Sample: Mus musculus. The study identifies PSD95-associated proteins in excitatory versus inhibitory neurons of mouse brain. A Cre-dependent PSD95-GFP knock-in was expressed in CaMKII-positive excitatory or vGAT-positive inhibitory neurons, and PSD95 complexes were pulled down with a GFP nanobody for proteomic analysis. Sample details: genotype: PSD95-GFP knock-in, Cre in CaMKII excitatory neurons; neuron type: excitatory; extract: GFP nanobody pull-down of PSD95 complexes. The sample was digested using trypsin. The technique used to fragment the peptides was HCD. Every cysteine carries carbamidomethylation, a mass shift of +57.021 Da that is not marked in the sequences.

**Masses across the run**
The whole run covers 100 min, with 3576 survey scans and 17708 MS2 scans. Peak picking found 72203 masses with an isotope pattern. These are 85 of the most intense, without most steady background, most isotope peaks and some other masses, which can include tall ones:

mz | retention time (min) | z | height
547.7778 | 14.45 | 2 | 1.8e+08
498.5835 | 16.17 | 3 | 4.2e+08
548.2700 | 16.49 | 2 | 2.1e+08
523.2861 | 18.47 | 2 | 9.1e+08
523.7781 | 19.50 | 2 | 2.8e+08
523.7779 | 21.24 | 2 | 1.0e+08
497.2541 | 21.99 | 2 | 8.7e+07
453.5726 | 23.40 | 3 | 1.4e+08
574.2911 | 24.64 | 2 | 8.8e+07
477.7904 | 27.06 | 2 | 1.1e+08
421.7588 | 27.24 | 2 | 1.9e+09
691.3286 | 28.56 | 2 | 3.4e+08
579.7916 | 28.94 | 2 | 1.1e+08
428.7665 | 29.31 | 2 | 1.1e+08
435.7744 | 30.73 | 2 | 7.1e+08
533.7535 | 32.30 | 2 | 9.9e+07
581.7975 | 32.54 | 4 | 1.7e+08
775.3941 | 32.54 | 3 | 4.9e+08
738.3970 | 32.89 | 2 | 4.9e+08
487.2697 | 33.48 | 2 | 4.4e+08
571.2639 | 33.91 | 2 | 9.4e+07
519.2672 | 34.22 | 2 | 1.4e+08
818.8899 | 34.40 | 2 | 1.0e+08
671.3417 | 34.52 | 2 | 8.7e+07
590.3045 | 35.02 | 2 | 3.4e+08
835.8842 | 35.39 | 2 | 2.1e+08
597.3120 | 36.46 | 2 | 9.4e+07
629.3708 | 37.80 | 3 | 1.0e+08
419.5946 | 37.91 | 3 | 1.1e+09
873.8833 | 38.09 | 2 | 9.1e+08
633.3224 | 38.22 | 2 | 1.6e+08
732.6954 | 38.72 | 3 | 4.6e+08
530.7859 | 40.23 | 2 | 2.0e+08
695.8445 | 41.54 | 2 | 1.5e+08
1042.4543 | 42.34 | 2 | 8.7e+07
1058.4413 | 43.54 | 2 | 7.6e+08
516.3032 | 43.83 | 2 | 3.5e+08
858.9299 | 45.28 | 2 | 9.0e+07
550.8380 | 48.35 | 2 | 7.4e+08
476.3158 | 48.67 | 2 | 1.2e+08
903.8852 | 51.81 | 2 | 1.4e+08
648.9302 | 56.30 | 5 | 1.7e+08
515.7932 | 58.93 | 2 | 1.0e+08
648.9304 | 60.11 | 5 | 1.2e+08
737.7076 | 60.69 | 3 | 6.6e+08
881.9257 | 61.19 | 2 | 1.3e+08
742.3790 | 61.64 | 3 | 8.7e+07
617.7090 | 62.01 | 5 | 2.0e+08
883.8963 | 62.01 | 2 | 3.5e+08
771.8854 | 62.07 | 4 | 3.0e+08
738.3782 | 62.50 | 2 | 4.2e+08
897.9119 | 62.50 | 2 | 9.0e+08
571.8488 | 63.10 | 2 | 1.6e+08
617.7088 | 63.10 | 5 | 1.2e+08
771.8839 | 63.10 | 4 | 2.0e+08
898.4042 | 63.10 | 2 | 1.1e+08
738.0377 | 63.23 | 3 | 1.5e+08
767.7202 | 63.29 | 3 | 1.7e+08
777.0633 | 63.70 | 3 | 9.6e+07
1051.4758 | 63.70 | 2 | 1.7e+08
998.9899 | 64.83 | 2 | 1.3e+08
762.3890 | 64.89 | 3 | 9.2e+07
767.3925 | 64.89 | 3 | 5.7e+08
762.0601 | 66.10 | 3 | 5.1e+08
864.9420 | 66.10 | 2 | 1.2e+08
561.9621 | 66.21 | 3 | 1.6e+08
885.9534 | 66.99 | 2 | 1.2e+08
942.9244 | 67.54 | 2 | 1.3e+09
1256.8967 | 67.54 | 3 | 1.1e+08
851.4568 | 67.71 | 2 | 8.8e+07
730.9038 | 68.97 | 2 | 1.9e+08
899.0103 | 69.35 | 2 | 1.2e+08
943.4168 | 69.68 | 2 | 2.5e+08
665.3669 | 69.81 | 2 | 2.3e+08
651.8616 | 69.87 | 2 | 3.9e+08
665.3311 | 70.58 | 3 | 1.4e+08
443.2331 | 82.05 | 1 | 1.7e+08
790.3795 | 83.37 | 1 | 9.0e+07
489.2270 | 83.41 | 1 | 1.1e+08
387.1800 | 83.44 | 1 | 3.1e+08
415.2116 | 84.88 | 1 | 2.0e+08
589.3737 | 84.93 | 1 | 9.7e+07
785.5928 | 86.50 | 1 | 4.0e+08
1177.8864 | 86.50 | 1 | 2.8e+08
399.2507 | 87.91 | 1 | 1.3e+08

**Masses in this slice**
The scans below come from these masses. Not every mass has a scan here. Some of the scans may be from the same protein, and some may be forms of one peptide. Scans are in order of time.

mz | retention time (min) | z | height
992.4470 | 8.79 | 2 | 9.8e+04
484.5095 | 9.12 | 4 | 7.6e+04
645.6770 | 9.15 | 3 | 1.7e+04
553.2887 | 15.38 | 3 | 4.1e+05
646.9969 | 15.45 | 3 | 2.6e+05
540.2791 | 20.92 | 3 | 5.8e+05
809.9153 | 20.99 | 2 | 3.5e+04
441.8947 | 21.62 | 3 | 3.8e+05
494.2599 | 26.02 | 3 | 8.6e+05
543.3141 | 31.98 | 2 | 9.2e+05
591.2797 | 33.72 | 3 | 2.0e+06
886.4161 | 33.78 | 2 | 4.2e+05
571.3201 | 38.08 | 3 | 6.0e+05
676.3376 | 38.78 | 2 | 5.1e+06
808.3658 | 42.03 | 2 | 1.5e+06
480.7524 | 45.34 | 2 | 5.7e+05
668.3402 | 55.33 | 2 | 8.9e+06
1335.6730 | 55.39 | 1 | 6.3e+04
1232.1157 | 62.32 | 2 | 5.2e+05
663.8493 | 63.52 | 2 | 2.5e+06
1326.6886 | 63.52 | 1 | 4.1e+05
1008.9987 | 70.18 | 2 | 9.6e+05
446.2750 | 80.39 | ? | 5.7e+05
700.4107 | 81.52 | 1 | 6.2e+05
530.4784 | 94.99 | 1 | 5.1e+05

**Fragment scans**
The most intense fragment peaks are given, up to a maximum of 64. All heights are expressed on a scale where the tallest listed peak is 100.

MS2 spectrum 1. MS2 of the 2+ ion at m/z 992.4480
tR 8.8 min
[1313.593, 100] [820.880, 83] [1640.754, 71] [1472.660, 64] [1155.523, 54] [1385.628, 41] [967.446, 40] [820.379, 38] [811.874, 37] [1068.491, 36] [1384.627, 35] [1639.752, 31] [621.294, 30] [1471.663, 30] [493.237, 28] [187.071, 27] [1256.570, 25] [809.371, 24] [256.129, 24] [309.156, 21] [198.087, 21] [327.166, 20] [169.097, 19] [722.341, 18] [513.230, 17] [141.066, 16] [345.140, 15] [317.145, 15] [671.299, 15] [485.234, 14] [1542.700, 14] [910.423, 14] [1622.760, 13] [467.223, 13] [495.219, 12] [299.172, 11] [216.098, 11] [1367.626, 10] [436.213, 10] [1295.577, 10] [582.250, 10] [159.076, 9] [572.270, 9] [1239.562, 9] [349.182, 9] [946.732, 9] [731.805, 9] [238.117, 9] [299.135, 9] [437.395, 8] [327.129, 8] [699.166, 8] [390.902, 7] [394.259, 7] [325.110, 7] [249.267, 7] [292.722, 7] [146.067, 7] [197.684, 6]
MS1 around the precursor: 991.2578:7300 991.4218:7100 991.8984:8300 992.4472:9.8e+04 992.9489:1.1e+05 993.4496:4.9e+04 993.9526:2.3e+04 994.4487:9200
Assignment: GTGEPASAGTSTGTSTGAGSSSR
Confidence in the match: 0.99
What each peak is:
mz,ion
1313.593,y15
1155.523,y13
1385.628,y16 M+1
967.446,y11
820.379,y19^2
1068.491,y12
1384.627,y16
1639.752,y19
621.294,y7
1471.663,y17
493.237,y5
187.071,int(GE)
1256.570,y14
809.371,y9
256.129,int(PAS)
198.087,b3-18
327.166,int(PASA)
169.097,int(PA)
722.341,y8
513.230,b6
141.066,b2-18
345.140,b4
317.145,a4
671.299,b8
485.234,a6
1542.700,y18
910.423,y10
495.219,b6-18
216.098,b3
436.213,y4
1295.577,y15-18
582.250,b7-18
159.076,b2
349.182,y3
238.117,int(PAS-18)
327.129,b4-18

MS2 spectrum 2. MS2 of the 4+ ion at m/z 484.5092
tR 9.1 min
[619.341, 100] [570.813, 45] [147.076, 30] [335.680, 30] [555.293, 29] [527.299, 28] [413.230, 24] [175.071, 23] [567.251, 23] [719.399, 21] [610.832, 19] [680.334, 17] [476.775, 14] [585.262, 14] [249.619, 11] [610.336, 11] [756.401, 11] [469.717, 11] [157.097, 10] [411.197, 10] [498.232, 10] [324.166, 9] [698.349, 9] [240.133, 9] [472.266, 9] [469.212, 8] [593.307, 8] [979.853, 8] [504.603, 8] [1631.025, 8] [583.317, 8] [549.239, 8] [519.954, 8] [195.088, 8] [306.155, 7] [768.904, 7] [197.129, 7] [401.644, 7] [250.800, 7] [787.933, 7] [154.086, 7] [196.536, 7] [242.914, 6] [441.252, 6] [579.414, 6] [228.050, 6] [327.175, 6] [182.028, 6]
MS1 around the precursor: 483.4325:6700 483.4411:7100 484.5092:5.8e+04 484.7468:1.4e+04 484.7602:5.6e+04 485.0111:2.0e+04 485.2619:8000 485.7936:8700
Assignment: SSSVHSIPSTANRPNRPK
Confidence in the match: 0.99
What each peak is:
mz,ion
619.341,y11^2
570.813,y10^2
147.076,a2
527.299,y9^2
413.230,y11^3
175.071,b2
567.251,b6-18
719.399,y13^2
610.832,y11-17^2
680.334,b7-18
476.775,y8^2
585.262,b6
249.619,b5^2
610.336,y11-18^2
411.197,int(SSVH)
498.232,b5
324.166,int(SVH)
698.349,b7
306.155,int(SVH-18)
787.933,y14^2
441.252,y7^2

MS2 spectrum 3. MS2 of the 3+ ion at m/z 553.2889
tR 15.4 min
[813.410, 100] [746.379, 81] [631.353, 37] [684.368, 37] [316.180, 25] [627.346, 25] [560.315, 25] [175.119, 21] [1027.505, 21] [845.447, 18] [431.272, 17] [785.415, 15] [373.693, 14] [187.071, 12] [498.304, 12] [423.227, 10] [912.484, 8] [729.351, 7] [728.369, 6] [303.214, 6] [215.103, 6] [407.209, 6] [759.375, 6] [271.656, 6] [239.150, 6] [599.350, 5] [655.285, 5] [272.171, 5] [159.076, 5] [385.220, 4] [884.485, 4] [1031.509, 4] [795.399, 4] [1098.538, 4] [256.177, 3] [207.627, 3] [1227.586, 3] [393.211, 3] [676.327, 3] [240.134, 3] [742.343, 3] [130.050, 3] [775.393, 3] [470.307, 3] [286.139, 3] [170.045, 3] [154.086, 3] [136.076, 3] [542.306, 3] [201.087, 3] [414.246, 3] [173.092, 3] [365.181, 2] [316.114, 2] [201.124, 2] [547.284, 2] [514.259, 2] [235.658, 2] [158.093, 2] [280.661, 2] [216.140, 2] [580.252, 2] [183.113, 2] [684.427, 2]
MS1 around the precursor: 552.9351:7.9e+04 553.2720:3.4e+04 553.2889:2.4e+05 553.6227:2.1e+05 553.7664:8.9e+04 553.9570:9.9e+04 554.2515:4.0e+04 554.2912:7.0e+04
Assignment: Q[Deamidated]RELAEQELEKQR
Confidence in the match: 0.30
What each peak is:
mz,ion
560.315,y4
175.119,y1
431.272,y3
785.415,y6-17
912.484,y7-18
271.656,y4-18^2
1098.538,b9
207.627,y3-17^2
1227.586,b10
393.211,y6-17^2
542.306,y4-18
414.246,y3-17
547.284,precursor-18^3
158.093,y1-17
280.661,y4^2
216.140,y3^2

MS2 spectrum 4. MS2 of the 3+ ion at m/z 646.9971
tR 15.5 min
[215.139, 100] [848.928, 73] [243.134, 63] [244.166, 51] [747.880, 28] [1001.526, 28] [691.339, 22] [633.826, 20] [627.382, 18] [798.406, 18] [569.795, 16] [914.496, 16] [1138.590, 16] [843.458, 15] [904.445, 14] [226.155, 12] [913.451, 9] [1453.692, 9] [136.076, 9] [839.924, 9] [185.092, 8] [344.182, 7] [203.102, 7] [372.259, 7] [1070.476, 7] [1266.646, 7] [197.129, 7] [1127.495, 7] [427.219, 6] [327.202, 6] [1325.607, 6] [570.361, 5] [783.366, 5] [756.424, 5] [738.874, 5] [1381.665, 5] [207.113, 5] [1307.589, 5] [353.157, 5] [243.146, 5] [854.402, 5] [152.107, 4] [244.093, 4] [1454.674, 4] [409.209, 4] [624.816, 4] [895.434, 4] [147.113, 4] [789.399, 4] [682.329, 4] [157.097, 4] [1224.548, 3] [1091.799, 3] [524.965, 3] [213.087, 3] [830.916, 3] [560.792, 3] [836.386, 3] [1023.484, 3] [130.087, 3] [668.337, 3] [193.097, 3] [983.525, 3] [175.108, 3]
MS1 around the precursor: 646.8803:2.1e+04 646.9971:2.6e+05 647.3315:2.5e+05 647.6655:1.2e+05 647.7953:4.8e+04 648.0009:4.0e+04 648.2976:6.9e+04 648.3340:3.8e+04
Assignment: LETTLDGAHSASEGPTKPK
Confidence in the match: 0.99
What each peak is:
mz,ion
215.139,a2
848.928,y17^2
243.134,b2
244.166,y2
747.880,y15^2
1001.526,y10
691.339,y14^2
633.826,y13^2
627.382,y6
798.406,y16^2
569.795,y11^2
914.496,y9
1138.590,y11
843.458,y8
904.445,y18-18^2
226.155,y2-18
913.451,y18^2
839.924,y17-18^2
185.092,int(TT-18)
344.182,b3
203.102,int(TT)
372.259,y3
1266.646,y13
427.219,b4-18
327.202,int(PTK)
570.361,y5
756.424,y7
738.874,y15-18^2
1381.665,y14
353.157,int(GAHS)
244.093,int(DGA)
624.816,y13-18^2
147.113,y1
789.399,y16-18^2
682.329,y14-18^2
560.792,y11-18^2
130.087,y1-17
983.525,y10-18
175.108,int(TT-28)

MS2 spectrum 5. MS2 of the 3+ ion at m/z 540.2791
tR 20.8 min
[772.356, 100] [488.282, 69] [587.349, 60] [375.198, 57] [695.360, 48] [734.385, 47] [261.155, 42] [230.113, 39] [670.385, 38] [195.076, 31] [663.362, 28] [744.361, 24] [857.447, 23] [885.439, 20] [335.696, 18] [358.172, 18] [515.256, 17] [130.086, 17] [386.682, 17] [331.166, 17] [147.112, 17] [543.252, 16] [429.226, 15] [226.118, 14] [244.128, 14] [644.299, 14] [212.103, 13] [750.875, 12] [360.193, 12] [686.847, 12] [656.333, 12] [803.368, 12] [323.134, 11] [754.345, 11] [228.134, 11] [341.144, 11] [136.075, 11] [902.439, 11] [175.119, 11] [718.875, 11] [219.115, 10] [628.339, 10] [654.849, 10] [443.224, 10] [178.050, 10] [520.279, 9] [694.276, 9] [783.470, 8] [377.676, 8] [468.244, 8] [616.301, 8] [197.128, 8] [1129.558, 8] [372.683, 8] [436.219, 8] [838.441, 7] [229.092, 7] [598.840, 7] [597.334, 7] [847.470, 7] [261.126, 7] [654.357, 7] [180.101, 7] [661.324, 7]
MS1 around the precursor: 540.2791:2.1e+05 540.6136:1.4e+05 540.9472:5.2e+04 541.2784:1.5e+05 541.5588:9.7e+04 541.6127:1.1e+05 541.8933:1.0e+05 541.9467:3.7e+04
Assignment: TQEREQIM[Oxidation]VLNNK
Confidence in the match: 0.99
What each peak is:
mz,ion
772.356,b6
488.282,y4
587.349,y5
375.198,y3
695.360,y11^2
734.385,y6
261.155,y2
230.113,b2
670.385,y6-64
663.362,y11-64^2
744.361,a6
857.447,a7
885.439,b7
358.172,y3-17
515.256,b4
130.086,y1-17
386.682,b6^2
147.112,y1
543.252,int(QERE)
244.128,y2-17
644.299,b5
212.103,b2-18
750.875,y12-17^2
360.193,int(IM[Oxidation]V)
686.847,y11-17^2
754.345,b6-18
228.134,int(LN)
341.144,b3-18
443.224,b7^2
783.470,y7-64
377.676,b6-18^2
616.301,a5
229.092,int(NN)
847.470,y7
261.126,int(IM[Oxidation])

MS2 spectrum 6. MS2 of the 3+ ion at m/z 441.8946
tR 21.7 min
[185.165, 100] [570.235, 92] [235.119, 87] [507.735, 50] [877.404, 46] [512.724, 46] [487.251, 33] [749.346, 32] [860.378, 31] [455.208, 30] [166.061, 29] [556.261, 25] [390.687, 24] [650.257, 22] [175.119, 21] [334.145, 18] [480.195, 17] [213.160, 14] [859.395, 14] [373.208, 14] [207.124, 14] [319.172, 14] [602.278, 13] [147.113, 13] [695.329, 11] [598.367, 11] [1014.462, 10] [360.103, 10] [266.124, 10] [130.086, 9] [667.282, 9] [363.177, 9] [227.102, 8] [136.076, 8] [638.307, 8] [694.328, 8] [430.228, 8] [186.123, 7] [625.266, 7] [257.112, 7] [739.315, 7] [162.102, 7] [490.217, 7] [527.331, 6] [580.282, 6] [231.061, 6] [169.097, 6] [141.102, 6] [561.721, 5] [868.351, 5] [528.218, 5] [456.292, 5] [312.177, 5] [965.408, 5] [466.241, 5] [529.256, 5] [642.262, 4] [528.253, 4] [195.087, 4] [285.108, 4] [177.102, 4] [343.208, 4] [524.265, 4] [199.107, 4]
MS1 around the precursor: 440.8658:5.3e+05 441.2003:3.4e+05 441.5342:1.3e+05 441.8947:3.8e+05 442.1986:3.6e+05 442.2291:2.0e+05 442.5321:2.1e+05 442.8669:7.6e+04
Assignment: VIPHQFDGGPEK
Confidence in the match: 0.99
What each peak is:
mz,ion
185.165,a2
507.735,y9^2
877.404,y8
487.251,y5
749.346,y7
860.378,y8-17
556.261,y10^2
213.160,b2
859.395,y8-18
373.208,y3
602.278,y6
147.113,y1
1014.462,y9
130.086,y1-17
363.177,int(PHQ)
430.228,y4
580.282,b11-18^2
528.218,int(HQFD)
Likely co-fragmented peptide: HGGGGGGFGGGGFGSR, 3+, precursor 440.86. Ions: y1 175.119, b2 195.087, y3 319.172, y4 466.241, b7 480.195, y8 694.328

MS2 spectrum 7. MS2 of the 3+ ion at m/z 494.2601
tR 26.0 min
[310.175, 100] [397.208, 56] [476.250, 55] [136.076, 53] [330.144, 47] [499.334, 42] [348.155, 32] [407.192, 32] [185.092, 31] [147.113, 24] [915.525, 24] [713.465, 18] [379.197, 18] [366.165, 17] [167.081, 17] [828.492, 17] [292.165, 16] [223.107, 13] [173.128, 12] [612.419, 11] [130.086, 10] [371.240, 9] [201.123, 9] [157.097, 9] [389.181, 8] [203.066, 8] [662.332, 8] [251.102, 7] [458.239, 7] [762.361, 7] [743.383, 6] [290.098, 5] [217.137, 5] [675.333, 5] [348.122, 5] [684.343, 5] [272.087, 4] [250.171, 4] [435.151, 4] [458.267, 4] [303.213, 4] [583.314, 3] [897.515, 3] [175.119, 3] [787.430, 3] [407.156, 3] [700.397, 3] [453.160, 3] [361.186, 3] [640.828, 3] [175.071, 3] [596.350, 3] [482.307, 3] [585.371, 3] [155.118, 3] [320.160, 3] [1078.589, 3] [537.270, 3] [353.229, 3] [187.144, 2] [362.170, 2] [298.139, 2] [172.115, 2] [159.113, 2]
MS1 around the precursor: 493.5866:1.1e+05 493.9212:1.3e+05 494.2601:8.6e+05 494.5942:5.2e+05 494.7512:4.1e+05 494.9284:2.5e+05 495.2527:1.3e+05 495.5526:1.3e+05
Assignment: LSDSYSN[Deamidated]TLPVRK
Confidence in the match: 0.99
What each peak is:
mz,ion
136.076,imm Y
499.334,y4
147.113,y1
915.525,y8
713.465,y6
828.492,y7
173.128,a2
612.419,y5
130.086,y1-17
201.123,b2
290.098,int(SDS)
675.333,y12-18^2
684.343,y12^2
272.087,int(SDS-18)
250.171,y4^2
458.267,y8^2
303.213,y2
583.314,y10^2
897.515,y8-18
453.160,int(SDSY)
640.828,y11^2
482.307,y4-17
1078.589,y9
353.229,int(PVR)
298.139,b3-18

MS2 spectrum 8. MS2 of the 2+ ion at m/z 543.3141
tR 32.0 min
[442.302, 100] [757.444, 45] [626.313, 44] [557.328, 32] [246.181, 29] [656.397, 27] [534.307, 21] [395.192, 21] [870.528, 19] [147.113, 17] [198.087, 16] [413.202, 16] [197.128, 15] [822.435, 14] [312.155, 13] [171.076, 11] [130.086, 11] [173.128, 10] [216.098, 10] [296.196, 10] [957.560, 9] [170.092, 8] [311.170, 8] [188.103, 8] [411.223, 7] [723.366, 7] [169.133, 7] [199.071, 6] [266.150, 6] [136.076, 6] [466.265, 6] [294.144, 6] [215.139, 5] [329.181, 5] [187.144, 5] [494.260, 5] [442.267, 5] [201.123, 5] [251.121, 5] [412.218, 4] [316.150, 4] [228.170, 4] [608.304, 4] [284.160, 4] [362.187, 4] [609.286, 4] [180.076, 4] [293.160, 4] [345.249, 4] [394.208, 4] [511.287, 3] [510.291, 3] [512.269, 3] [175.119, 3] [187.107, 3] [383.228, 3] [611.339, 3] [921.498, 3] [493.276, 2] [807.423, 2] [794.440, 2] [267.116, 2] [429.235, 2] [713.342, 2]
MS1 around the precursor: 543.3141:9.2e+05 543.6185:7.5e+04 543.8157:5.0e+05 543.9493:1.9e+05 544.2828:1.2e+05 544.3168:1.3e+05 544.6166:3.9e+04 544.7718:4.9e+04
Assignment: QSLTVDPVVK
Confidence in the match: 0.99
What each peak is:
mz,ion
442.302,y4
757.444,y7
626.313,b6-18
557.328,y5
246.181,y2
656.397,y6
534.307,precursor-18^2
870.528,y8
147.113,y1
198.087,b2-18
413.202,b4-17
197.128,int(PV)
822.435,b8-18
312.155,b3-17
130.086,y1-17
173.128,int(SL-28)
216.098,b2
296.196,int(PVV)
957.560,y9
311.170,b3-18
188.103,a2
411.223,int(VDPV)
723.366,b7-18
169.133,int(PV-28)
199.071,b2-17
215.139,int(LT)
329.181,b3
187.144,int(LT-28)
201.123,int(SL)
412.218,b4-18
316.150,int(TVD)
228.170,y2-18
345.249,y3
511.287,b5-18
512.269,b5-17
921.498,b9-18
429.235,int(LTVD)

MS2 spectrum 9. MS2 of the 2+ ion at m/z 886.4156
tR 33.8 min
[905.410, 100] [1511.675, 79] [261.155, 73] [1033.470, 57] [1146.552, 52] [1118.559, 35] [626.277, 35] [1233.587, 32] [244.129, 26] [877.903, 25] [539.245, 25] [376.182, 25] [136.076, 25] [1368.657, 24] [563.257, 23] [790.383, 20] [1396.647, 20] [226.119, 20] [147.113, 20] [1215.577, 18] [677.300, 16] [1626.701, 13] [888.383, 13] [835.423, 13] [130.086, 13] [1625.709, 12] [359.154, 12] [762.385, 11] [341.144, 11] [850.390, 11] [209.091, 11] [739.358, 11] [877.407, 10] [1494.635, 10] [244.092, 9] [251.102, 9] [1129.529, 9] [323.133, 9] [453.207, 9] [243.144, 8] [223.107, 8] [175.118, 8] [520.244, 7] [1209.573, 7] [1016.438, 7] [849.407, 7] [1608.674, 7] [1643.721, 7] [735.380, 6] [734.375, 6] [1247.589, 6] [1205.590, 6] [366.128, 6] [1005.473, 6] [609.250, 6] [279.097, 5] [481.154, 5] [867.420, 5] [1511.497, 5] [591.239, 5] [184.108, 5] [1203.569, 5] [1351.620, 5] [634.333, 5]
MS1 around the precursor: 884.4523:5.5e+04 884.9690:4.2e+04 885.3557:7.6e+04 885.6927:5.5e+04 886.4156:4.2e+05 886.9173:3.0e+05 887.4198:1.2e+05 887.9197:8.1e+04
Assignment: RNYENLDQLSYDNK
Confidence in the match: 0.99
What each peak is:
mz,ion
905.410,b7
1511.675,b12
261.155,y2
1033.470,b8
1146.552,b9
1118.559,a9
626.277,y5
1233.587,b10
244.129,y2-17
877.903,precursor-17^2
539.245,y4
376.182,y3
136.076,imm Y
1368.657,a11
563.257,b4
790.383,b6
1396.647,b11
147.113,y1
1215.577,b10-18
677.300,b5
1626.701,b13 M+1
888.383,b7-17
130.086,y1-17
1625.709,b13
359.154,y3-17
762.385,a6
850.390,y7-17
739.358,y6
877.407,precursor-18^2
1494.635,b12-17
244.092,int(EN)
251.102,int(SY)
1129.529,b9-17
453.207,b7^2
243.144,y2-18
223.107,int(SY-28)
520.244,int(YENL)
1209.573,y10
1016.438,b8-17
849.407,y7-18
1205.590,a10
366.128,int(SYD)
1005.473,a8
609.250,y5-17
279.097,int(YD)
867.420,y7

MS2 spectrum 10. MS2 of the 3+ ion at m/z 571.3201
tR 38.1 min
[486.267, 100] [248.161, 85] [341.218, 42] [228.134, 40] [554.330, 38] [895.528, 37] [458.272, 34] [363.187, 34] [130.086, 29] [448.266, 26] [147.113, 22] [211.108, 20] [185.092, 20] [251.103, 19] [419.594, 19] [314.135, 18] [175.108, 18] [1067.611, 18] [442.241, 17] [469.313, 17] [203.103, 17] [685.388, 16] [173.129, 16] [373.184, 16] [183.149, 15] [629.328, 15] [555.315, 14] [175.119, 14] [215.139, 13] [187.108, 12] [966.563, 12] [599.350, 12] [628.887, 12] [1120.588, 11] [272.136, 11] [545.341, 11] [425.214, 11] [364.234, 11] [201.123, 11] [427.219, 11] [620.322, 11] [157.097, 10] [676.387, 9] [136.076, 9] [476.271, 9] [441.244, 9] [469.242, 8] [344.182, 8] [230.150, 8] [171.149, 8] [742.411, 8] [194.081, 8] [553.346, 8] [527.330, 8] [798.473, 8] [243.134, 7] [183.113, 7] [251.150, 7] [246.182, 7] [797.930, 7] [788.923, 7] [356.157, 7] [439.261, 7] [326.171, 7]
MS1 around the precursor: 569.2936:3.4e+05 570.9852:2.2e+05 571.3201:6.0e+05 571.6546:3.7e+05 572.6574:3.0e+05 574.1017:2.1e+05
Assignment: TTELTVTAPLTDKPPK
Confidence in the match: 0.99
What each peak is:
mz,ion
341.218,y3
895.528,y8
130.086,y1-17
448.266,y8^2
147.113,y1
185.092,b2-18
314.135,b3-18
175.108,a2
1067.611,y10
469.313,y4
203.103,b2
685.388,y6
555.315,int(PLTDK)
966.563,y9
427.219,b4-18
344.182,int(TEL)
798.473,y7
439.261,y8-18^2
326.171,int(TEL-18)

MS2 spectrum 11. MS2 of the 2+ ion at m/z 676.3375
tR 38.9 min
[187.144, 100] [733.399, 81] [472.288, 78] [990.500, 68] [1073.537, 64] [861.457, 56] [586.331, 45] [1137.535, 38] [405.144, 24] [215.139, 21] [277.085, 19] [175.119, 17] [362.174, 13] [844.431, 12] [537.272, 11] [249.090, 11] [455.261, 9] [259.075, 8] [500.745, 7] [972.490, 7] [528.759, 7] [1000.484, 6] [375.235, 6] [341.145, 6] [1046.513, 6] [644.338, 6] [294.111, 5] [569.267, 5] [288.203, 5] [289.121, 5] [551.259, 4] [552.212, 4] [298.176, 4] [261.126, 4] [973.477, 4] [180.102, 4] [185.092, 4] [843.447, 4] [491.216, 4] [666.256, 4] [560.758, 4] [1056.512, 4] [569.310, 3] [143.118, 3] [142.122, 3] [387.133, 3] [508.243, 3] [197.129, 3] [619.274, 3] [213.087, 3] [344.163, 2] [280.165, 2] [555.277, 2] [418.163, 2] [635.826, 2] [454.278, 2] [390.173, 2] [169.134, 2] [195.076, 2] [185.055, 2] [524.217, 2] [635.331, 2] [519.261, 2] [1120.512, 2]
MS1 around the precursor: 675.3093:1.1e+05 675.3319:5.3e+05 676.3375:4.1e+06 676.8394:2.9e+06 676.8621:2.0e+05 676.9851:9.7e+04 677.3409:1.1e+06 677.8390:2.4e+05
Assignment: TIM[Oxidation]EQFNPSLR
Confidence in the match: 0.99
What each peak is:
mz,ion
187.144,a2
733.399,y6
472.288,y4
990.500,y8
1073.537,y9-64
861.457,y7
586.331,y5
1137.535,y9
405.144,int(M[Oxidation]EQ)
215.139,b2
277.085,int(M[Oxidation]E)
175.119,y1
362.174,b3
844.431,y7-17
537.272,y9-64^2
249.090,int(M[Oxidation]E-28)
455.261,y4-17
259.075,int(M[Oxidation]E-18)
972.490,y8-18
375.235,y3
644.338,precursor-64^2
569.267,y9^2
288.203,y2
552.212,int(M[Oxidation]EQF)
298.176,b3-64
261.126,int(IM[Oxidation])
973.477,y8-17
185.092,int(PS)
843.447,y7-18
491.216,b4
560.758,y9-17^2
387.133,int(M[Oxidation]EQ-18)
197.129,b2-18
619.274,b5
344.163,b3-18
555.277,b5-64
454.278,y4-18
1120.512,y9-17

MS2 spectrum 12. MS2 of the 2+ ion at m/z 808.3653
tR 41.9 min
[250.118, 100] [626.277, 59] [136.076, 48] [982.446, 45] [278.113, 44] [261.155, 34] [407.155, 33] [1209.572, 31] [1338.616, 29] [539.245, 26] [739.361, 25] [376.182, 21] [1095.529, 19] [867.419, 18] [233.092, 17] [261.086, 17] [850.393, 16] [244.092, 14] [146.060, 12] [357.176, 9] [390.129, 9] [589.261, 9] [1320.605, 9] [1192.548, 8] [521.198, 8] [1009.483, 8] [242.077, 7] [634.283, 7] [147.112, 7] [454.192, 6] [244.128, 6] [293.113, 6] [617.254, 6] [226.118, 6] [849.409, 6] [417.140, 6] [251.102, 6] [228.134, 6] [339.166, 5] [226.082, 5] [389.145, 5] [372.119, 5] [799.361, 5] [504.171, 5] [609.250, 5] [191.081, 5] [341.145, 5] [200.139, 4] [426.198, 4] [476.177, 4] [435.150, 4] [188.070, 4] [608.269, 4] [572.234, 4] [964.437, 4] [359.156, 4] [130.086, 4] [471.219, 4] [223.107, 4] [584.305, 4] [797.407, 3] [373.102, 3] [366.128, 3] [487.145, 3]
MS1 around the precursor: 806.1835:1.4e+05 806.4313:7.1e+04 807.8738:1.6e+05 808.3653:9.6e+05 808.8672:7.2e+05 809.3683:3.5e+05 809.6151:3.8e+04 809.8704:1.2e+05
Against scan 9, this peptide measures about 156.10 Da lighter. Recurring here: that scan's y1, y2, y3, y4, y5, y6, y7 and y10. Shifted by that mass: scan 9's b4 to 407.155 (b3 here), b5 to 521.198 (b4 here), b6 to 634.283 (b5 here).
Assignment: NYENLDQLSYDNK
Confidence in the match: 0.99
What each peak is:
mz,ion
250.118,a2
626.277,y5
136.076,imm Y
982.446,y8
278.113,b2
261.155,y2
407.155,b3
1209.572,y10
1338.616,y11
539.245,y4
739.361,y6
376.182,y3
1095.529,y9
867.419,y7
233.092,int(SY-18)
261.086,b2-17
850.393,y7-17
244.092,int(EN)
357.176,int(ENL)
390.129,b3-17
1320.605,y11-18
1192.548,y10-17
521.198,b4
634.283,b5
147.112,y1
244.128,y2-17
293.113,int(YE)
617.254,b5-17
849.409,y7-18
251.102,int(SY)
228.134,int(NL)
339.166,int(ENL-18)
226.082,int(EN-18)
389.145,b3-18
799.361,precursor-18^2
504.171,b4-17
609.250,y5-17
200.139,int(NL-28)
608.269,y5-18
964.437,y8-18
359.156,y3-17
130.086,y1-17
471.219,int(NLDQ)
223.107,int(SY-28)
366.128,int(SYD)

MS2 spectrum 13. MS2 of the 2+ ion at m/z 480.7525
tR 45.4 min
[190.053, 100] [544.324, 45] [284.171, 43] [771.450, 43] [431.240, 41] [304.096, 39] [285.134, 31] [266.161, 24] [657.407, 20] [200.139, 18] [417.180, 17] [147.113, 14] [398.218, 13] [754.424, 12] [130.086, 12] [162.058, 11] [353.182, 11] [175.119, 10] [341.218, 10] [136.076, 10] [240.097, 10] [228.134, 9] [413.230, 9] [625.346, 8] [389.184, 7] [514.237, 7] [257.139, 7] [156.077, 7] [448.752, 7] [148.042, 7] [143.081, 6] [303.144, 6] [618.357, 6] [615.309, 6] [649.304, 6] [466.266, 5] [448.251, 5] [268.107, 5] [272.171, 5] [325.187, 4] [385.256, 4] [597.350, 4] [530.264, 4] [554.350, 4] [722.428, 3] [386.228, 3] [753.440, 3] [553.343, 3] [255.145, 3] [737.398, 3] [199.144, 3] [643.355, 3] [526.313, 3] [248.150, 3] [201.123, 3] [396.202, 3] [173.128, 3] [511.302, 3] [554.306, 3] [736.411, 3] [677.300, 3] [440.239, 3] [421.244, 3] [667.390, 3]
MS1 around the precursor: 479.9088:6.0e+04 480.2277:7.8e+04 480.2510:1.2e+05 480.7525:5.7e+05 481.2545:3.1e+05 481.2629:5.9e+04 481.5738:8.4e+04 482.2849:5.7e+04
Assignment: [Acetyl]-M[Oxidation]NLIFHK
Confidence in the match: 0.99
What each peak is:
mz,ion
190.053,b1
544.324,y4
284.171,y2
771.450,y6
431.240,y3
304.096,b2
285.134,int(FH)
266.161,y2-18
657.407,y5
200.139,int(NL-28)
417.180,b3
147.113,y1
398.218,int(IFH)
754.424,y6-17
130.086,y1-17
162.058,a1
353.182,b3-64
341.218,int(NLI)
240.097,b2-64
228.134,int(NL)
413.230,y3-18
389.184,a3
257.139,int(FH-28)
448.752,precursor-64^2
466.266,b4-64
530.264,b4
386.228,y6^2
526.313,y4-18
511.302,int(LIFH)
Likely co-fragmented peptide: RNENYFDDIPR, 3+, precursor 480.23. Ions: y1 175.119, y2 272.171, y3 385.256, b4 514.237, y5 615.309, b5 677.300

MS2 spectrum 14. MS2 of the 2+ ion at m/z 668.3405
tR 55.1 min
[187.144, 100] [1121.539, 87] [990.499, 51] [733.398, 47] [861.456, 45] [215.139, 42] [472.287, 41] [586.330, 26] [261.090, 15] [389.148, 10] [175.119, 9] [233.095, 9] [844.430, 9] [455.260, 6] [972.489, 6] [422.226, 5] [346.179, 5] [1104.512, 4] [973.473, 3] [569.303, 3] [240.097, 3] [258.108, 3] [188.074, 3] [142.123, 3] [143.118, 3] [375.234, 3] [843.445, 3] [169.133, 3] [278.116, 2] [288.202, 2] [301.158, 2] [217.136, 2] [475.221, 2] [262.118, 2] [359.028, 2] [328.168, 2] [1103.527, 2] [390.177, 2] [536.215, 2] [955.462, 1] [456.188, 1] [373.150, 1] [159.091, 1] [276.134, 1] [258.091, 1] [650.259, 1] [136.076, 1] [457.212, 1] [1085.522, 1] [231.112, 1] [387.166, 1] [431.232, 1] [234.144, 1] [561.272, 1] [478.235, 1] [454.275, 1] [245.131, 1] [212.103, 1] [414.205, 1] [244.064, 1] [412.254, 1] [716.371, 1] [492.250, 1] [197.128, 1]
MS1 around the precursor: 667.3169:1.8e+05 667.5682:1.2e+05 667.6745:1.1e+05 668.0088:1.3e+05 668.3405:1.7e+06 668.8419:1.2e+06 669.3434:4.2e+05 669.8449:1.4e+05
Against scan 11, the neutral mass is about 15.99 Da lighter. The peaks in common include that scan's y1, y2, y3, y4, y5, y6, y7 and y8. Moved by the same mass, divided by the ion's charge: scan 11's b3 to 346.179, b4 to 475.221, y9 to 1121.539, y9^2 to 561.272.
Assignment: TIMEQFNPSLR
Confidence in the match: 0.99
What each peak is:
mz,ion
187.144,a2
1121.539,y9
990.499,y8
733.398,y6
861.456,y7
215.139,b2
472.287,y4
586.330,y5
261.090,int(ME)
389.148,int(MEQ)
175.119,y1
233.095,int(ME-28)
844.430,y7-17
455.260,y4-17
972.489,y8-18
422.226,y7-18^2
346.179,b3
1104.512,y9-17
973.473,y8-17
569.303,y5-17
240.097,int(EQ-18)
258.108,int(EQ)
375.234,y3
843.445,y7-18
288.202,y2
217.136,int(IM-28)
475.221,b4
262.118,int(FN)
328.168,b3-18
1103.527,y9-18
390.177,int(QFN)
536.215,int(MEQF)
276.134,int(QF)
457.212,b4-18
431.232,y7^2
561.272,y9^2
454.275,y4-18
245.131,int(IM)
212.103,int(NP)
716.371,y6-17
197.128,b2-18

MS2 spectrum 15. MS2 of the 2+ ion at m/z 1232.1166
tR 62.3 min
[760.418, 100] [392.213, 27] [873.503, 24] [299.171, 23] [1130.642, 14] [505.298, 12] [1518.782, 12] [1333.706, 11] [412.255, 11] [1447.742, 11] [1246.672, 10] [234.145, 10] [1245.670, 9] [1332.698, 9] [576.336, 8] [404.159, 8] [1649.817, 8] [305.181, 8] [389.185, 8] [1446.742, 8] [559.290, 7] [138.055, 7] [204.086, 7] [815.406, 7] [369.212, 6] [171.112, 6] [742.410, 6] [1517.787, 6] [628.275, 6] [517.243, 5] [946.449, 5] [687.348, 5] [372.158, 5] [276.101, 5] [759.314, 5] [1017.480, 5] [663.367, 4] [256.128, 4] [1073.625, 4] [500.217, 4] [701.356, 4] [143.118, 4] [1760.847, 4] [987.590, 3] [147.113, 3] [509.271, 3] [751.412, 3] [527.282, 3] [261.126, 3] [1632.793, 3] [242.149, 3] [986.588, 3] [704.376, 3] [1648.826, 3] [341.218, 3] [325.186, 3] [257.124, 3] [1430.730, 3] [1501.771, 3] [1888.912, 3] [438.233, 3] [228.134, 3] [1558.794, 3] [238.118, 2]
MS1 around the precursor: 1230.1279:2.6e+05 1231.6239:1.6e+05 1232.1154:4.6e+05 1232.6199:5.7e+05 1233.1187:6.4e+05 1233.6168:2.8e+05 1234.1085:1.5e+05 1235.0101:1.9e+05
Assignment: AVQLM[Oxidation]QQMANSN[Deamidated]GSILPSALSASK
Confidence in the match: 0.99
What each peak is:
mz,ion
760.418,y8
392.213,y4
873.503,y9
299.171,b3
1130.642,y12
505.298,y5
1333.706,y14 M+1
412.255,b4
1447.742,y15 M+1
1246.672,y13 M+1
234.145,y2
1245.670,y13
1332.698,y14
576.336,y6
404.159,int(M[Oxidation]QQ)
305.181,y3
389.185,int(QLM[Oxidation])
1446.742,y15
559.290,b5
815.406,b7
369.212,int(LPSA)
171.112,b2
742.410,y8-18
1517.787,y16
517.243,int(QLM[Oxidation]Q)
946.449,b8
687.348,b6
276.101,int(M[Oxidation]Q)
1017.480,b9
663.367,y7
256.128,int(PSA)
1073.625,y11
143.118,a2
987.590,y10 M+1
147.113,y1
751.412,b7-64
527.282,int(PSALSA)
261.126,int(LM[Oxidation])
242.149,int(QL)
986.588,y10
1648.826,y17
341.218,int(VQL)
257.124,int(QQ)
228.134,int(VQ)
238.118,int(PSA-18)

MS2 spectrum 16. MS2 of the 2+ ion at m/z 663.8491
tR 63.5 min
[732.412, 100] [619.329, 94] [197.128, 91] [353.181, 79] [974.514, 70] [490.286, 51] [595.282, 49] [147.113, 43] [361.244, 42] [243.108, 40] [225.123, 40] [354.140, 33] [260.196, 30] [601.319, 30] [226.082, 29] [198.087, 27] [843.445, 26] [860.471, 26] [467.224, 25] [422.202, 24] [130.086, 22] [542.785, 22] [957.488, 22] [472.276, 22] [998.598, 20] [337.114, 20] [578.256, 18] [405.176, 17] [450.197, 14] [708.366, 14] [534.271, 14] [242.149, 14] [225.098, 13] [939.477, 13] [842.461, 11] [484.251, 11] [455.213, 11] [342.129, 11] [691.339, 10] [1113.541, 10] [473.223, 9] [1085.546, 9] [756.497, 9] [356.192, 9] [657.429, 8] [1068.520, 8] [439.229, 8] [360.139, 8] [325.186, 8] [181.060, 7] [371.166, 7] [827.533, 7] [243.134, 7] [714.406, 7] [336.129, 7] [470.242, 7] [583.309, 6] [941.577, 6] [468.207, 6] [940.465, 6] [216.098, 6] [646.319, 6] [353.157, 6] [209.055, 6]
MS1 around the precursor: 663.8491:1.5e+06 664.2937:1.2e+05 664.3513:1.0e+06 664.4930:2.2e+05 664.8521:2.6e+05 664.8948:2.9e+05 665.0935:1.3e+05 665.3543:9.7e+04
Assignment: [Gln->pyro-Glu]-QIQNQLEETLK
Confidence in the match: 0.99
What each peak is:
mz,ion
732.412,y6
619.329,y5
197.128,a2
353.181,b3
974.514,y8
490.286,y4
595.282,b5
147.113,y1
361.244,y3
243.108,int(QN)
225.123,b2
260.196,y2
601.319,y5-18
843.445,y7-17
860.471,y7
467.224,b4
130.086,y1-17
542.785,y9-18^2
957.488,y8-17
472.276,y4-18
578.256,b5-17
450.197,b4-17
708.366,b6
242.149,int(IQ)
842.461,y7-18
484.251,int(IQNQ)
342.129,int(EET-18)
691.339,b6-17
473.223,int(LEET)
1085.546,y9-17
356.192,int(IQN)
439.229,a4
360.139,int(EET)
325.186,a3
371.166,int(QNQ)
243.134,int(LE)
714.406,y6-18

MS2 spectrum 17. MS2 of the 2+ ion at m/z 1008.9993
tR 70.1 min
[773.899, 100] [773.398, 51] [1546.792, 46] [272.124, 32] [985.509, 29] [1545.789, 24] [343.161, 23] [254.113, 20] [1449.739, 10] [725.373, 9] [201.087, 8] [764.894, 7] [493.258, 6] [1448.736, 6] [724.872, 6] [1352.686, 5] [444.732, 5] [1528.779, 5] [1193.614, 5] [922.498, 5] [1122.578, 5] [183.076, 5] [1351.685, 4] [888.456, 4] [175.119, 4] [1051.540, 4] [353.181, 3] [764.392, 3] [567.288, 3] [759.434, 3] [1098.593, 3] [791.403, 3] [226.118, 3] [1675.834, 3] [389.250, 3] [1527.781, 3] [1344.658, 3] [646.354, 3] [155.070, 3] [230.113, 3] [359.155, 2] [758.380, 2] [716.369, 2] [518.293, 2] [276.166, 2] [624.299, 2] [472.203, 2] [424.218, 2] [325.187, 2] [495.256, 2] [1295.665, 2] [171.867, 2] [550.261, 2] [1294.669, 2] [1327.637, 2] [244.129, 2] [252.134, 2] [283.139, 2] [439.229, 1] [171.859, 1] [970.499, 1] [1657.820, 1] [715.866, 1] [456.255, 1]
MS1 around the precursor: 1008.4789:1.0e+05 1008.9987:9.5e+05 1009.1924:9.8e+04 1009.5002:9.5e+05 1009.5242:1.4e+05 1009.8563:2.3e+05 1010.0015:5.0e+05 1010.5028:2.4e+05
Assignment: [Acetyl]-ASAAEPPGTAAEYLQELTR
Confidence in the match: 0.99
What each peak is:
mz,ion
773.398,y14^2
272.124,b3
1545.789,y14
343.161,b4
254.113,b3-18
1449.739,y13 M+1
725.373,y13^2 M+1
201.087,b2
1448.736,y13
724.872,y13^2
1352.686,y12 M+1
1528.779,y14-18 M+1
1193.614,y10
922.498,y7
1122.578,y9
183.076,b2-18
1351.685,y12
175.119,y1
1051.540,y8
353.181,int(PPGT)
764.392,y14-18^2
759.434,y6
389.250,y3
1527.781,y14-18
646.354,y5
230.113,int(SAA)
359.155,int(SAAE)
518.293,y4
276.166,y2
472.203,b5
424.218,int(PPGTA)
495.256,int(PPGTAA)
1295.665,y11 M+1
1294.669,y11
244.129,a3
252.134,int(PPG)
715.866,y13-18^2

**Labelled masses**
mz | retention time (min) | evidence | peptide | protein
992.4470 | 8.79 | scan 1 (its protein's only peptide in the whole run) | GTGEPASAGTSTGTSTGAGSSSR | Lsm11 (rests on one peptide)
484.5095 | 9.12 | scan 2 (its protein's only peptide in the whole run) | SSSVHSIPSTANRPNRPK | Kcnma1 (rests on one peptide)
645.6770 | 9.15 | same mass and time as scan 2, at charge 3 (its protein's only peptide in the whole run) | SSSVHSIPSTANRPNRPK | Kcnma1 (rests on one peptide)
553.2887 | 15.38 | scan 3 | Q[Deamidated]RELAEQELEKQR (only a guess) | Plec, if the peptide is right
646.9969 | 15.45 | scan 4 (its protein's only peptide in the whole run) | LETTLDGAHSASEGPTKPK | Frmpd3 (rests on one peptide)
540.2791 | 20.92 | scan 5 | TQEREQIM[Oxidation]VLNNK | -
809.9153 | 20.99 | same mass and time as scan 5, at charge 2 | TQEREQIM[Oxidation]VLNNK | -
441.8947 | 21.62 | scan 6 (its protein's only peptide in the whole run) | VIPHQFDGGPEK | Evi5 (rests on one peptide)
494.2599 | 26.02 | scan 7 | LSDSYSN[Deamidated]TLPVRK | Baiap2
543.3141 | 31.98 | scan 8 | QSLTVDPVVK | Hspa4
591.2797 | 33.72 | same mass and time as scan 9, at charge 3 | RNYENLDQLSYDNK | Grin1
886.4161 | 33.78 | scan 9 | RNYENLDQLSYDNK | Grin1
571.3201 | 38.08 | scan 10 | TTELTVTAPLTDKPPK | Il1rapl1
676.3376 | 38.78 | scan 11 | TIM[Oxidation]EQFNPSLR | Baiap2
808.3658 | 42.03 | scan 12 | NYENLDQLSYDNK | Grin1
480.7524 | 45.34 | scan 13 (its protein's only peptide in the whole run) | [Acetyl]-M[Oxidation]NLIFHK | Dlgap1 (rests on one peptide)
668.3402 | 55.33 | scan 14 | TIMEQFNPSLR | Baiap2
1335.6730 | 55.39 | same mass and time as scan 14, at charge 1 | TIMEQFNPSLR | Baiap2
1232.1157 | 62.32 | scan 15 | AVQLM[Oxidation]QQMANSN[Deamidated]GSILPSALSASK | Baiap2
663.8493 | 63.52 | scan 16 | [Gln->pyro-Glu]-QIQNQLEETLK | Baiap2
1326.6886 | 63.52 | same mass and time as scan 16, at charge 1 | [Gln->pyro-Glu]-QIQNQLEETLK | Baiap2
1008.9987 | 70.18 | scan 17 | [Acetyl]-ASAAEPPGTAAEYLQELTR | Iqsec1
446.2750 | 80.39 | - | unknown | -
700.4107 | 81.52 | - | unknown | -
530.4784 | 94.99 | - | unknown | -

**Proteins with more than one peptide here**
- Scans 7, 11, 14, 15 and 16: 4 peptides of BAR/IMD domain-containing adapter protein 2 (Baiap2, Q8BKX1). These scans cover residues 19-29, 85-95, 240-263 and 334-346 of its 535 residues.
- Scans 9 and 12: 2 peptides of Glutamate receptor (Grin1, A2AI21). These scans cover residues 194-207 of its 959 residues.